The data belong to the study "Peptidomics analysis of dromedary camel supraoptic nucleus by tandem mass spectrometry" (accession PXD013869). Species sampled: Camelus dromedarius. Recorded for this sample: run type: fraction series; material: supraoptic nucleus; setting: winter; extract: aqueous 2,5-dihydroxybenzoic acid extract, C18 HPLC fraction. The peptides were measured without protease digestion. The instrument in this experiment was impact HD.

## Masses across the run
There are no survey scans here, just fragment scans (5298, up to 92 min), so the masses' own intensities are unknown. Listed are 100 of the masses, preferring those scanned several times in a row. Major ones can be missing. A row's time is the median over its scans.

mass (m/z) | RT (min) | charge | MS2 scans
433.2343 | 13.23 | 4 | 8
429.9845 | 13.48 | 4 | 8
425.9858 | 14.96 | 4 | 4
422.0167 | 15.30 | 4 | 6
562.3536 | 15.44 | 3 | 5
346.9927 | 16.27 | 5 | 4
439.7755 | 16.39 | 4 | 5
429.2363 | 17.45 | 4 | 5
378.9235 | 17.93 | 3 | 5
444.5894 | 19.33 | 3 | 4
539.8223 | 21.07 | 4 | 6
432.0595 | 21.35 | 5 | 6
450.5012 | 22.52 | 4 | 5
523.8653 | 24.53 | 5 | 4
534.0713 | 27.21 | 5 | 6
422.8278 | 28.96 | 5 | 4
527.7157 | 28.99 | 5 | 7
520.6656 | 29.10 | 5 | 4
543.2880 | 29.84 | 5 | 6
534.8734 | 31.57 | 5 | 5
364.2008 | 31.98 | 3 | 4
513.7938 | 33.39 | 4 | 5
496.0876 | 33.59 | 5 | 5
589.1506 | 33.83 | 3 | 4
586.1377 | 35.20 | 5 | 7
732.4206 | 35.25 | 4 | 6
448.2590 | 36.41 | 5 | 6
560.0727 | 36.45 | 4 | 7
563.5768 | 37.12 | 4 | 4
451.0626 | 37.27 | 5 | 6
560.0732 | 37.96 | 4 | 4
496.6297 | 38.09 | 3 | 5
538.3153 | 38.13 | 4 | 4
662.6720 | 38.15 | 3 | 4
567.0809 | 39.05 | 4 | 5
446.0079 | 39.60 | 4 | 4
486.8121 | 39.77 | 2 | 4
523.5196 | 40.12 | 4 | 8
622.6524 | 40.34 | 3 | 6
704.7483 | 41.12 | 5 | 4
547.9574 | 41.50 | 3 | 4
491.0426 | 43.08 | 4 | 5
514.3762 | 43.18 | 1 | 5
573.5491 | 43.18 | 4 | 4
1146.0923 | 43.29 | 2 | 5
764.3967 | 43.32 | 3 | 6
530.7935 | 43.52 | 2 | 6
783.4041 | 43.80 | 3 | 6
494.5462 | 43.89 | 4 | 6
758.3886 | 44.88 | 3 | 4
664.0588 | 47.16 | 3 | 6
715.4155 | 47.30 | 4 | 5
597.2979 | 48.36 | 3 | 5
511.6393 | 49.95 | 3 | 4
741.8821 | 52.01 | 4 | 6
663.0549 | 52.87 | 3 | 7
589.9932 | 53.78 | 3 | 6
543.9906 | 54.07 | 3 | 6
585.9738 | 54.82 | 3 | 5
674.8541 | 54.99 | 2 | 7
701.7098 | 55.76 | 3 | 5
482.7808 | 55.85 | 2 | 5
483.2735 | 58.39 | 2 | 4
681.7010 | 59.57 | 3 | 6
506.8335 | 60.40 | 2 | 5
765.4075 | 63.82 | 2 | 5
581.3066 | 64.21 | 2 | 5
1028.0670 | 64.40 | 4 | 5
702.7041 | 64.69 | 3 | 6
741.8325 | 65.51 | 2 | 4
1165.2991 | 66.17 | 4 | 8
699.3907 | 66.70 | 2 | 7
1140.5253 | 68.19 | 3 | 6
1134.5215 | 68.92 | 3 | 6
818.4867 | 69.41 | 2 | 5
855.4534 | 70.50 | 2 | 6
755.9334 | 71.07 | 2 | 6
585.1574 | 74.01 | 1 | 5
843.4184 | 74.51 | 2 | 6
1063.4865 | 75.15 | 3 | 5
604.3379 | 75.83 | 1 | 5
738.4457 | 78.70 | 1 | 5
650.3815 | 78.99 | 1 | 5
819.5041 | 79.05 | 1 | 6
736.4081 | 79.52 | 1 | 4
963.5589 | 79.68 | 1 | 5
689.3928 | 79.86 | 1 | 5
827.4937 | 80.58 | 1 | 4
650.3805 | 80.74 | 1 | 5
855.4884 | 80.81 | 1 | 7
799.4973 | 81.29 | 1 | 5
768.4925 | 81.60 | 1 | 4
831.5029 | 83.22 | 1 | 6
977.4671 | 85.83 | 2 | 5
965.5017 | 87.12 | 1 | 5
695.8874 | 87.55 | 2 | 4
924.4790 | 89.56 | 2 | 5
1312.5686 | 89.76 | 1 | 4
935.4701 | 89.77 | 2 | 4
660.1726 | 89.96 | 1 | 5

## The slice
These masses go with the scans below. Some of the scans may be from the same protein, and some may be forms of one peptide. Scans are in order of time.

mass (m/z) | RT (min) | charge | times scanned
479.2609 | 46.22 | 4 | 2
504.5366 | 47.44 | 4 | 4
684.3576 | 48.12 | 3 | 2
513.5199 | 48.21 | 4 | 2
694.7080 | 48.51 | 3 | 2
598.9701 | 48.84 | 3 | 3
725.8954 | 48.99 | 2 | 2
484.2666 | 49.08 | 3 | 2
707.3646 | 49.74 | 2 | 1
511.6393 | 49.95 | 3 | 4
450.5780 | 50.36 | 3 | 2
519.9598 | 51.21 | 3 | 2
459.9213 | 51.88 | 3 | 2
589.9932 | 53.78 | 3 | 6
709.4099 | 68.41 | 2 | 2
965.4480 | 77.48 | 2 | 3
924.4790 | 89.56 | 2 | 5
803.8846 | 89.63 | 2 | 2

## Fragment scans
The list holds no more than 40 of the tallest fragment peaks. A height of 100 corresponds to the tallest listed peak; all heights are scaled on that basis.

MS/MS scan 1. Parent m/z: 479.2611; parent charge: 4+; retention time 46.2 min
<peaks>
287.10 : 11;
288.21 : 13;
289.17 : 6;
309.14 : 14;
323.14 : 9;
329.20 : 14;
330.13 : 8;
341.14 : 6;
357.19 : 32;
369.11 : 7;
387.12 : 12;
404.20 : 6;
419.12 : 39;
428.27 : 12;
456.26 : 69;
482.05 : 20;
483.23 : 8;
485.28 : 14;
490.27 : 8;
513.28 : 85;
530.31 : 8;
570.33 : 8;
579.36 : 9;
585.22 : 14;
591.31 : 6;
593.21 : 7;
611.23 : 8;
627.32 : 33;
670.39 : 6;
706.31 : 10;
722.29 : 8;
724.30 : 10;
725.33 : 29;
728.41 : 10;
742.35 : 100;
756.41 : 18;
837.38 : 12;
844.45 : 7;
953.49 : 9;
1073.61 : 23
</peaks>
Assignment: AREVGNDVDAGERVKSVL (prob. 0.90)
Ions assigned:
1073.61 → y10
357.19 → b3
456.26 → b4
513.28 → b5
627.32 → b6
742.35 → b7
725.33 → b7-17
329.20 → a3
428.27 → a4
485.28 → a5
287.10 → internal GND
330.13 → internal DVD

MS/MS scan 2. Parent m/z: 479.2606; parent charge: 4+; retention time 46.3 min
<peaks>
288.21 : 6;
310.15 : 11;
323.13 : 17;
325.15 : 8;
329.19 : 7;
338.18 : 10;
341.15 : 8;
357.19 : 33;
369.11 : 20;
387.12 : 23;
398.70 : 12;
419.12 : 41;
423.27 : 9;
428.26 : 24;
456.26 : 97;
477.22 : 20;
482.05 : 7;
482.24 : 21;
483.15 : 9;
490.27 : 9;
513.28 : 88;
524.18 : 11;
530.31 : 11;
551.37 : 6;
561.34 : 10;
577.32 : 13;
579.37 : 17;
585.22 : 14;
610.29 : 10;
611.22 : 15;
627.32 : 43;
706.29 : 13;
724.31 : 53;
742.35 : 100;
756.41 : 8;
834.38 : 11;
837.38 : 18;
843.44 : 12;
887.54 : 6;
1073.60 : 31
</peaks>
The same precursor as scan 1 and at about the same time. The peaks in common include scan 1's b3, b4, b5, b6, b7 and y10.
Assignment: AREVGNDVDAGERVKSVL (prob. 0.90)
Ions assigned:
887.54 → y8
1073.60 → y10
357.19 → b3
456.26 → b4
513.28 → b5
627.32 → b6
742.35 → b7
610.29 → b6-17
329.19 → a3
428.26 → a4

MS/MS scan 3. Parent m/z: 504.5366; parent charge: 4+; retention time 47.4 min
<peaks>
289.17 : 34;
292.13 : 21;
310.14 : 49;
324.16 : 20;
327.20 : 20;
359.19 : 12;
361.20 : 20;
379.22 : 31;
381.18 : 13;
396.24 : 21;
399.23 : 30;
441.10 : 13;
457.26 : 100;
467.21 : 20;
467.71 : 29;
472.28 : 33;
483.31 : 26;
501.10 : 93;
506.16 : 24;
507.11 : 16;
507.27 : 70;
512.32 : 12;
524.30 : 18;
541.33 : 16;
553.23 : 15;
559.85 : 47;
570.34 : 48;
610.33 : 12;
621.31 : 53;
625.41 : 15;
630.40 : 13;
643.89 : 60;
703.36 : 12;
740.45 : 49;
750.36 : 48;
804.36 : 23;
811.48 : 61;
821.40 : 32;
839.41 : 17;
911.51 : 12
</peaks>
Assignment: HIQQNEALAAKAGLLGQPR (prob. 0.99)
Ions assigned:
457.26 → y4
570.34 → y5
740.45 → y7
811.48 → y8
541.33 → y11(2+)
379.22 → b3
507.27 → b4
621.31 → b5
750.36 → b6
821.40 → b7
361.20 → b3-18
804.36 → b7-17
327.20 → internal ALAA

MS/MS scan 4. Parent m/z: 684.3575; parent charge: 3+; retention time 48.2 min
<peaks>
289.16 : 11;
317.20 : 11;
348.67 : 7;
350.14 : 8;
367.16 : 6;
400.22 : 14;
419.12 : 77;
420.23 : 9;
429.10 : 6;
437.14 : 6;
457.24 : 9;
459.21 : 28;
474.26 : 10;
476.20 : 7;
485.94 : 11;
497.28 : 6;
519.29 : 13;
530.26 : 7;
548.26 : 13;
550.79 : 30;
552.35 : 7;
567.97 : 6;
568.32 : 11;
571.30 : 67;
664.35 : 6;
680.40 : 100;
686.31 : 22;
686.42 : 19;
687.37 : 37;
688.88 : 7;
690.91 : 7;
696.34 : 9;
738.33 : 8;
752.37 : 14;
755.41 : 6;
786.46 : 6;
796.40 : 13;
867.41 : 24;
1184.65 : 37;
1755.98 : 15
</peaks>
Assignment: YAVFDRDQNRVGLAEAAR (prob. 0.90)
Ions assigned:
317.20 → y3
687.37 → y7
786.46 → y8
1184.65 → y11
752.37 → b6
867.41 → b7

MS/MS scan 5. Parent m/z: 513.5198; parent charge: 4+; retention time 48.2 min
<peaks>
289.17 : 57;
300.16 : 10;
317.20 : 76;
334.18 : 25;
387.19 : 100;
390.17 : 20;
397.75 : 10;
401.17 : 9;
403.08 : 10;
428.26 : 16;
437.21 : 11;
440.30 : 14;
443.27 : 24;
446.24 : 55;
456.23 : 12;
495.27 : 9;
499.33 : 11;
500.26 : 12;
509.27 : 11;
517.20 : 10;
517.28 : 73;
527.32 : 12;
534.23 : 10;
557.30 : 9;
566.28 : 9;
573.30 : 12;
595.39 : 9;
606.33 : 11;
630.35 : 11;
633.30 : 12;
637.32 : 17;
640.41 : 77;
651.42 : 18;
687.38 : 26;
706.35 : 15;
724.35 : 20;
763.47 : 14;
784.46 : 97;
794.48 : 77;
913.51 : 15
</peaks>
Assignment: YAVFDRDQNRVGLAEAAR (prob. 0.90)
Ions assigned:
317.20 → y3
446.24 → y4
517.28 → y5
630.35 → y6
687.38 → y7
573.30 → y15(3+)
606.33 → y16(3+)
334.18 → b3
633.30 → b10(2+)
300.16 → y3-17
509.27 → precursor-17(4+)

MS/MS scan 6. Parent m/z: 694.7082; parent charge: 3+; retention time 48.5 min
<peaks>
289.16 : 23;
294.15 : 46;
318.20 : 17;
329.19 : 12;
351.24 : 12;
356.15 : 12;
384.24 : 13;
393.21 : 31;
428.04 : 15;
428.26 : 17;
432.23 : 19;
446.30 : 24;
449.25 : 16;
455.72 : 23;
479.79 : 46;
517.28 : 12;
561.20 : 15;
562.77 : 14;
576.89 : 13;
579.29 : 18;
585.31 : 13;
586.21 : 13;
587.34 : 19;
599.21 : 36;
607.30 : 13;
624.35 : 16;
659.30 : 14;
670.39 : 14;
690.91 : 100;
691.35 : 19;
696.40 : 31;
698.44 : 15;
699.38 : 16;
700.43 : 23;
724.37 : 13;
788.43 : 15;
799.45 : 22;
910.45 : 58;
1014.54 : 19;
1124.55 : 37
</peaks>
Assignment: APAREVGNDVDAGERVKSVL (prob. 0.90)
Ions assigned:
318.20 → y3
446.30 → y4
351.24 → y6(2+)
479.79 → y9(2+)
624.35 → b6
910.45 → b9
455.72 → b9(2+)
1124.55 → b11
562.77 → b11(2+)

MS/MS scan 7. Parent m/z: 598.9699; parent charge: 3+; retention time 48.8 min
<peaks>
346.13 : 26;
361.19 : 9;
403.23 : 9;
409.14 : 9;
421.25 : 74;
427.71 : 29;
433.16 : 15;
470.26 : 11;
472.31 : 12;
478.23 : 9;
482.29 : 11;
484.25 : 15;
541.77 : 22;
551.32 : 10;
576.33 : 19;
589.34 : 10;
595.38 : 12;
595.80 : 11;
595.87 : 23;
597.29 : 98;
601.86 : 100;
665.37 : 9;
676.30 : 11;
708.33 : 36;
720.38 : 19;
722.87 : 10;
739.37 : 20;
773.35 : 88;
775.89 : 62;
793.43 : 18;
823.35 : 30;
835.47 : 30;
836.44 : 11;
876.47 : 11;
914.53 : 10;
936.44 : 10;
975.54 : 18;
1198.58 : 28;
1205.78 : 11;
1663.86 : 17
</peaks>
Assignment: MLANARTDEQNKGLSF (prob. 0.90)
Ions assigned:
551.32 → y5
665.37 → y6
793.43 → y7
775.89 → y14(2+)
1663.86 → y15

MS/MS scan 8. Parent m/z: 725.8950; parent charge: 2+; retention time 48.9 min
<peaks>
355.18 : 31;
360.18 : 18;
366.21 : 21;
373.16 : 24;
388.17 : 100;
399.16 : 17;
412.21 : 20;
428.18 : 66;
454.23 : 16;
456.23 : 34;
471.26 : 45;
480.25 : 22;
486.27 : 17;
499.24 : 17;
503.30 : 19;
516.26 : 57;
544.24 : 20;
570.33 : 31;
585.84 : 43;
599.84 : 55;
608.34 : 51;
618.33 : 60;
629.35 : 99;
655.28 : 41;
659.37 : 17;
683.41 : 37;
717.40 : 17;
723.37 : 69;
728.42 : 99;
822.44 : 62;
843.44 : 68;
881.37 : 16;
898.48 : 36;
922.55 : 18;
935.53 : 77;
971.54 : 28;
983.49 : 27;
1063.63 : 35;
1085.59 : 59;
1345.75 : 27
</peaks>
Assignment: MQQKLVDKNIFS (prob. 0.99)
Ions assigned:
366.21 → y3
480.25 → y4
608.34 → y5
723.37 → y6
822.44 → y7
935.53 → y8
1063.63 → y9
388.17 → b3
516.26 → b4
629.35 → b5
728.42 → b6
843.44 → b7
971.54 → b8
486.27 → b8(2+)
1085.59 → b9
599.84 → b10(2+)
1345.75 → b11
499.24 → b4-17
360.18 → a3
471.26 → internal DKNI
503.30 → internal KNIF

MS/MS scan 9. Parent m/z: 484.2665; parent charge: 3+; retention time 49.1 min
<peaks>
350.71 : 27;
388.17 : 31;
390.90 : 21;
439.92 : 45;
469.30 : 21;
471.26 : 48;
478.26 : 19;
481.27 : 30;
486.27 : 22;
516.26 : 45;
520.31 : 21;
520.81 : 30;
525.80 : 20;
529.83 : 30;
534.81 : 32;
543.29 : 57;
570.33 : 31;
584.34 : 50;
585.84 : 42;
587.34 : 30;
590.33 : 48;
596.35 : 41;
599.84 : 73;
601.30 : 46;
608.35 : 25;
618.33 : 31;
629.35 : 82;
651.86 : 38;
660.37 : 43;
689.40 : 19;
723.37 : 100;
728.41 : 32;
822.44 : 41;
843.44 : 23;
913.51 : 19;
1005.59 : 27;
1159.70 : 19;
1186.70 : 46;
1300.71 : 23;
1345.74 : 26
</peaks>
Same neutral mass as scan 8, in a different charge state and at about the same time. Shared peaks include scan 8's b6, b7, b8(2+), b10(2+), b11, y5, y6 and y7.
Assignment: MQQKLVDKNIFS (prob. 0.99)
Ions assigned:
608.35 → y5
723.37 → y6
822.44 → y7
596.35 → y10(2+)
660.37 → y11(2+)
388.17 → b3
516.26 → b4
629.35 → b5
728.41 → b6
843.44 → b7
486.27 → b8(2+)
543.29 → b9(2+)
599.84 → b10(2+)
1345.74 → b11
590.33 → y5-18
587.34 → y10-18(2+)
651.86 → y11-17(2+)
478.26 → precursor-18(3+)
471.26 → internal DKNI

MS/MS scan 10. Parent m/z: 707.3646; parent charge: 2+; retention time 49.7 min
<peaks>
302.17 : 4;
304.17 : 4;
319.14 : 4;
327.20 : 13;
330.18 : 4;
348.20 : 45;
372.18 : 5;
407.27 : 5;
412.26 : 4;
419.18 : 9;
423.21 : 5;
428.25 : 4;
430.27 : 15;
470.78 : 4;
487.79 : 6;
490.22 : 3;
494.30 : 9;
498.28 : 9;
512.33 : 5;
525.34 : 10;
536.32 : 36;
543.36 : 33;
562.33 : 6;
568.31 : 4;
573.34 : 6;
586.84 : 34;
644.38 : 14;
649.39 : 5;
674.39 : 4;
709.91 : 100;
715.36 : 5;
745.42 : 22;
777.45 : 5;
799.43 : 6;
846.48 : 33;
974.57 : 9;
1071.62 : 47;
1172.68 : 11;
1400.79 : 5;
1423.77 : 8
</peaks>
Assignment: LRLEHQFAVGED (prob. 0.90)
Ions assigned:
419.18 → y4
490.22 → y5
512.33 → b4
649.39 → b5
777.45 → b6
498.28 → b8(2+)

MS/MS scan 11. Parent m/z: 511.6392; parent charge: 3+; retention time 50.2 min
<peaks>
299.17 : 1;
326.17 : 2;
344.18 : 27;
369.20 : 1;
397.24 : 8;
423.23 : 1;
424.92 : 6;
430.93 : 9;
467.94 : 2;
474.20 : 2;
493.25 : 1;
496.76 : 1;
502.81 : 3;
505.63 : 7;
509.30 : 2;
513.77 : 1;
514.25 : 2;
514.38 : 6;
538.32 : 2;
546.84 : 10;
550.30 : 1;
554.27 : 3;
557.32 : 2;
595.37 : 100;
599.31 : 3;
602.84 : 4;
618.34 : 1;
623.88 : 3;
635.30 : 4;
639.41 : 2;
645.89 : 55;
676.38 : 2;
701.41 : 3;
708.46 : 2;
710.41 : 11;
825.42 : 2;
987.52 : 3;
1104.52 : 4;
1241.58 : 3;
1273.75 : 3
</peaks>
Assignment: LETPAPQAPARRLL (prob. 0.90)
Ions assigned:
546.84 → y10(2+)
595.37 → y11(2+)
397.24 → y11(3+)
645.89 → y12(2+)
430.93 → y12(3+)
710.41 → y13(2+)
344.18 → b3
701.41 → b13(2+)
502.81 → y9-17(2+)
538.32 → y10-17(2+)
1273.75 → y12-17
326.17 → b3-18
423.23 → b4-18
505.63 → precursor-18(3+)

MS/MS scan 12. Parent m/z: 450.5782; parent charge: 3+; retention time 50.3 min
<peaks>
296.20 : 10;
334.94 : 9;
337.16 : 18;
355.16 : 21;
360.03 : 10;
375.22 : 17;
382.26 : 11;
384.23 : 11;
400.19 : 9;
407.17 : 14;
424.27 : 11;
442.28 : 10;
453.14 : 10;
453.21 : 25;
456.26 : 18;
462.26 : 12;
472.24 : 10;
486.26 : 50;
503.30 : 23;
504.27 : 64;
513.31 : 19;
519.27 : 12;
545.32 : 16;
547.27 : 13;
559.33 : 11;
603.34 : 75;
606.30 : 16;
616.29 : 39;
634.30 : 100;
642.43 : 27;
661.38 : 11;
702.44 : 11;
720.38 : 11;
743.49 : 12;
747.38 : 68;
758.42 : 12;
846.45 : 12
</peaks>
Assignment: FDRGASIVEDKL (prob. 0.90)
Ions assigned:
375.22 → y3
504.27 → y4
603.34 → y5
547.27 → b5
634.30 → b6
747.38 → b7
846.45 → b8
486.26 → y4-18
616.29 → b6-18
519.27 → a5
400.19 → internal DRGA
472.24 → internal VEDK

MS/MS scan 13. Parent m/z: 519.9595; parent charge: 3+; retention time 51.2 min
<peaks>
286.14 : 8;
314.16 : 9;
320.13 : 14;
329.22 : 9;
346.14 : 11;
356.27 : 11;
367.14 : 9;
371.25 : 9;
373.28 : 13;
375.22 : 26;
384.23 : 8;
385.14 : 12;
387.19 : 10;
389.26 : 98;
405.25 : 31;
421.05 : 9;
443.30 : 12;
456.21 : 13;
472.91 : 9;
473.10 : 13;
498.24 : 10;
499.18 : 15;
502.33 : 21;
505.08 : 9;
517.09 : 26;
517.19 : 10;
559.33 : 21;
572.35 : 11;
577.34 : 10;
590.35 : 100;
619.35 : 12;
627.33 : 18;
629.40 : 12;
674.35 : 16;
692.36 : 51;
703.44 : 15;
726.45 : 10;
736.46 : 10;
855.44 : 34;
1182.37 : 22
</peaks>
Assignment: ISKFTDYISKVKE (prob. 0.99)
Ions assigned:
375.22 → y3
590.35 → y5
703.44 → y6
329.22 → b3
577.34 → b5
692.36 → b6
855.44 → b7
572.35 → y5-18
559.33 → b5-18
674.35 → b6-18
356.27 → internal KVK
443.30 → internal SKVK

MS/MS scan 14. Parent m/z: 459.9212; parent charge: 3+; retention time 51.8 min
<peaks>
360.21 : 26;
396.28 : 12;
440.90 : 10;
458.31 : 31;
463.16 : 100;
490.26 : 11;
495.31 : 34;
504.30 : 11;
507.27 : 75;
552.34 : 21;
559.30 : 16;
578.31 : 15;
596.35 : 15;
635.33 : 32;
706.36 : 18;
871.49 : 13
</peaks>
Assignment: FTPRGIAGAFQRG (prob. 0.90)
Ions assigned:
360.21 → y3
507.27 → y4
578.31 → y5
635.33 → y6
706.36 → y7
559.30 → b5
871.49 → b9
490.26 → y4-17
495.31 → internal PRGIA

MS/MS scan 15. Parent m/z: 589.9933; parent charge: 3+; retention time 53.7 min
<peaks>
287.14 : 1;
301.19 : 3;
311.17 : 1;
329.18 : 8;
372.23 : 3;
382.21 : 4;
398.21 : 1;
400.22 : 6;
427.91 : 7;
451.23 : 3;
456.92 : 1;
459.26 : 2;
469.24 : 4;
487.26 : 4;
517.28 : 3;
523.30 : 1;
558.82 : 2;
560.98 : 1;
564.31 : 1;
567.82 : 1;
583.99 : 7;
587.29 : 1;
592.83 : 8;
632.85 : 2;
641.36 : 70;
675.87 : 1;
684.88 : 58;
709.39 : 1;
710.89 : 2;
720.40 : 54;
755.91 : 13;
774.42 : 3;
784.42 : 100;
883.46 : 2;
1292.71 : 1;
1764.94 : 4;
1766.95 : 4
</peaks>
Assignment: SLGAASPPLAEAGAPRRF (prob. 0.90)
Ions assigned:
592.83 → y11(2+)
641.36 → y12(2+)
684.88 → y13(2+)
720.40 → y14(2+)
755.91 → y15(2+)
784.42 → y16(2+)
560.98 → y17(3+)
329.18 → b4
400.22 → b5
487.26 → b6
632.85 → y12-17(2+)
675.87 → y13-18(2+)
311.17 → b4-18
382.21 → b5-18
469.24 → b6-18
301.19 → a4
372.23 → a5
459.26 → a6
583.99 → precursor-18(3+)
287.14 → internal GAAS

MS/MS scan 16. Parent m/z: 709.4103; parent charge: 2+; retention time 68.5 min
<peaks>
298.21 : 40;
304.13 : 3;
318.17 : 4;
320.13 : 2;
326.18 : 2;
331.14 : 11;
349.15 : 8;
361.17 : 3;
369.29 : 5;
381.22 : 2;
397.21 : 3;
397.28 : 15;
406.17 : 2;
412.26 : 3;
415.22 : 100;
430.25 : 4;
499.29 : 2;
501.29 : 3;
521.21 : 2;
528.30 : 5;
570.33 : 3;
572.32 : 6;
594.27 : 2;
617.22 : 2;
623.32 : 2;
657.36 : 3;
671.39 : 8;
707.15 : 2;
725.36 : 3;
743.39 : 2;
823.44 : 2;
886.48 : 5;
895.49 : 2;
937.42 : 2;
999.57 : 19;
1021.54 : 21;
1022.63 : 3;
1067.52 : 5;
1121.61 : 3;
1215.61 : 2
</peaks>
Assignment: AIIVPTLSPSTRY (prob. 0.85); else something unlisted (prob. 0.15)
Ions assigned:
623.32 → y5
823.44 → y7
1021.54 → y9
298.21 → b3
397.28 → b4

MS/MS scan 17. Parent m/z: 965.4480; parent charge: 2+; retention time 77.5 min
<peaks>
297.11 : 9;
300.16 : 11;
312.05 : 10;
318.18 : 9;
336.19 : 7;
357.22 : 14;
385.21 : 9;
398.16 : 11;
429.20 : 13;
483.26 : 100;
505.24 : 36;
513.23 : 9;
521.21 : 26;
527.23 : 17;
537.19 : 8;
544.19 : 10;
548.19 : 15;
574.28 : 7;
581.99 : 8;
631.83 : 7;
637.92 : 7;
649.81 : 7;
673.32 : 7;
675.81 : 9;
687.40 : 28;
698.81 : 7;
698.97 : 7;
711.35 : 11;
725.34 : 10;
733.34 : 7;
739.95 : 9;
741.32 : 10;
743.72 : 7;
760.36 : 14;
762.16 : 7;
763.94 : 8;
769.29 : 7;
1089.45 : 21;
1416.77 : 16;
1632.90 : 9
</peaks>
Assignment: DALEQQEENISKFTDY (prob. 0.90)
Ions assigned:
297.11 → y2
398.16 → y3
673.32 → y5
760.36 → y6
300.16 → b3
429.20 → b4

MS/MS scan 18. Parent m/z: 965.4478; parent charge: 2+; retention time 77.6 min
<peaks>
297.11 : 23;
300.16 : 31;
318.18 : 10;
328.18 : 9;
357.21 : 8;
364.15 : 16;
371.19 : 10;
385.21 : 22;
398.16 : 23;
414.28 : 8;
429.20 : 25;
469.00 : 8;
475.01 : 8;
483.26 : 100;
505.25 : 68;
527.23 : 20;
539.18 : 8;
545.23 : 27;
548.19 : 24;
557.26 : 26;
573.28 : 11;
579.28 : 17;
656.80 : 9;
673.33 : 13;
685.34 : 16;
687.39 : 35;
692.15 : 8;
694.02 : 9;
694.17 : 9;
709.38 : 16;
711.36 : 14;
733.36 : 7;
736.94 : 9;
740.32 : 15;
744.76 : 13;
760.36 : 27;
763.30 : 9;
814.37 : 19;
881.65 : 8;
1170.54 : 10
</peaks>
The same precursor as scan 17 and at about the same time. Recurring here: scan 17's b3, b4, y2, y3, y5 and y6.
Assignment: DALEQQEENISKFTDY (prob. 0.99)
Ions assigned:
297.11 → y2
398.16 → y3
545.23 → y4
673.33 → y5
760.36 → y6
300.16 → b3
429.20 → b4
557.26 → b5
814.37 → b7
1170.54 → b10
364.15 → internal FTD
371.19 → internal LEQ

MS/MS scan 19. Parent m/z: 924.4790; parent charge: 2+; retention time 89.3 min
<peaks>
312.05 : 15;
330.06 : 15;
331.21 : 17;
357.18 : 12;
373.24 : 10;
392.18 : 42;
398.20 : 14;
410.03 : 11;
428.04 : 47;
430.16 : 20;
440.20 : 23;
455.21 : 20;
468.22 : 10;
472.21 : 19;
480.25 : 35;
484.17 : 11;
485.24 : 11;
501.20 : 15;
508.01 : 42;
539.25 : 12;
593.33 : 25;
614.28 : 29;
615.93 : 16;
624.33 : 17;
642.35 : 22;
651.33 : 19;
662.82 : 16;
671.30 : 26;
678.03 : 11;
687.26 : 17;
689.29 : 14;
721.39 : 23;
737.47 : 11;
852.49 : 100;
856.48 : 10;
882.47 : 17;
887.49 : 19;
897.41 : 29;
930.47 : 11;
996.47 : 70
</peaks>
Assignment: AADQDLGPEVPPEGVLGAL (prob. 0.90)
Ions assigned:
373.24 → y4
852.49 → y9
501.20 → b5
614.28 → b6
671.30 → b7
897.41 → b9
996.47 → b10
484.17 → b5-17
357.18 → internal QDL
430.16 → internal ADQD
472.21 → internal DQDL
480.25 → internal PPEGV
593.33 → internal PPEGVL

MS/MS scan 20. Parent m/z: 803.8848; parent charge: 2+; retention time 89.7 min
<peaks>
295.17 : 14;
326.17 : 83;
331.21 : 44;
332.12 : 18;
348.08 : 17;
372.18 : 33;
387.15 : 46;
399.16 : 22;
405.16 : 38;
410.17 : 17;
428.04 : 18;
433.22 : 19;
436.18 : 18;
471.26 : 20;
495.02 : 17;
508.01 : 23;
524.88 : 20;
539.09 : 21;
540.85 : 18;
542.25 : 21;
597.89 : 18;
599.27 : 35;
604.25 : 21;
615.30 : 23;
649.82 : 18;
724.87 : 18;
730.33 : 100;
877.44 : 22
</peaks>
Assignment: TSSEPLDPTEVGDLF (prob. 0.60); else something unlisted (prob. 0.40)
Ions assigned:
877.44 → y8
405.16 → b4
615.30 → b6
730.33 → b7
387.15 → b4-18
326.17 → internal PLD

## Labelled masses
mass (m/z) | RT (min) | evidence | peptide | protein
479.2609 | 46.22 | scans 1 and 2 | AREVGNDVDAGERVKSVL | Chondroitin sulfate proteoglycan 5 (A0A5N4CZJ8)
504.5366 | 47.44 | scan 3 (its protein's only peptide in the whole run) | HIQQNEALAAKAGLLGQPR | Mitochondrial import inner membrane translocase subunit (A0A5N4E156) (rests on one peptide)
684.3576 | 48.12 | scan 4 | YAVFDRDQNRVGLAEAAR | Cathepsin D (A0A5N4BY99)
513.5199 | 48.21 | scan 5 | YAVFDRDQNRVGLAEAAR | Cathepsin D (A0A5N4BY99)
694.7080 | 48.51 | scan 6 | APAREVGNDVDAGERVKSVL | Chondroitin sulfate proteoglycan 5 (A0A5N4CZJ8)
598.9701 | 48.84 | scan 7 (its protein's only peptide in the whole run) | MLANARTDEQNKGLSF | Alpha-1-acid glycoprotein (A0A5N4E989) (rests on one peptide)
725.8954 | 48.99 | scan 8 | MQQKLVDKNIFS | Cathepsin D (A0A5N4BY99)
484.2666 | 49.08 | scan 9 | MQQKLVDKNIFS | Cathepsin D (A0A5N4BY99)
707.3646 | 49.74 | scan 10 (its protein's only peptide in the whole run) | LRLEHQFAVGED | Alpha-mannosidase (A0A5N4CKM5) (rests on one peptide)
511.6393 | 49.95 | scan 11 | LETPAPQAPARRLL | ProSAAS
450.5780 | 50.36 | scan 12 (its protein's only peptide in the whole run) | FDRGASIVEDKL | Glutamate dehydrogenase 1, mitochondrial (A0A5N4DJ91) (rests on one peptide)
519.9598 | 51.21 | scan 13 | ISKFTDYISKVKE | PRA1 family protein (A0A5N4CYR8)
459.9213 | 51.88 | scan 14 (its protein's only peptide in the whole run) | FTPRGIAGAFQRG | ATP synthase F(0) complex subunit f, mitochondrial (A0A5N4CWE6) (rests on one peptide)
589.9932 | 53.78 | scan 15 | SLGAASPPLAEAGAPRRF | ProSAAS
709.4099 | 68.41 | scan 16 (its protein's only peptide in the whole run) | AIIVPTLSPSTRY | NADH dehydrogenase [ubiquinone] 1 alpha subcomplex subunit 3 (A0A5N4DVI5) (rests on one peptide)
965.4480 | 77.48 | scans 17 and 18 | DALEQQEENISKFTDY | PRA1 family protein (A0A5N4CYR8)
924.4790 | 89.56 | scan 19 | AADQDLGPEVPPEGVLGAL | ProSAAS
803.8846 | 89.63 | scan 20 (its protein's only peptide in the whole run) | TSSEPLDPTEVGDLF (uncertain) | Secernin-1, if the peptide is right (rests on one peptide)

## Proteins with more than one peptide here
- Scans 1, 2 and 6: 2 peptides of Chondroitin sulfate proteoglycan 5 (Cadr_000020279, A0A5N4CZJ8). These scans cover residues 31-50 of its 572 residues.
- Scans 4, 5, 8 and 9: 2 peptides of Cathepsin D (Cadr_000030493, A0A5N4BY99). These scans cover residues 217-228 and 392-409 of its 410 residues.
- Scans 11, 15 and 19: 3 peptides of ProSAAS (ProSAAS, A0A5N4C195). These scans cover residues 45-62, 224-242 and 248-261 of its 262 residues.
- Scans 13, 17 and 18: 2 peptides of PRA1 family protein (Cadr_000020569, A0A5N4CYR8). These scans cover residues 116-137 of its 137 residues.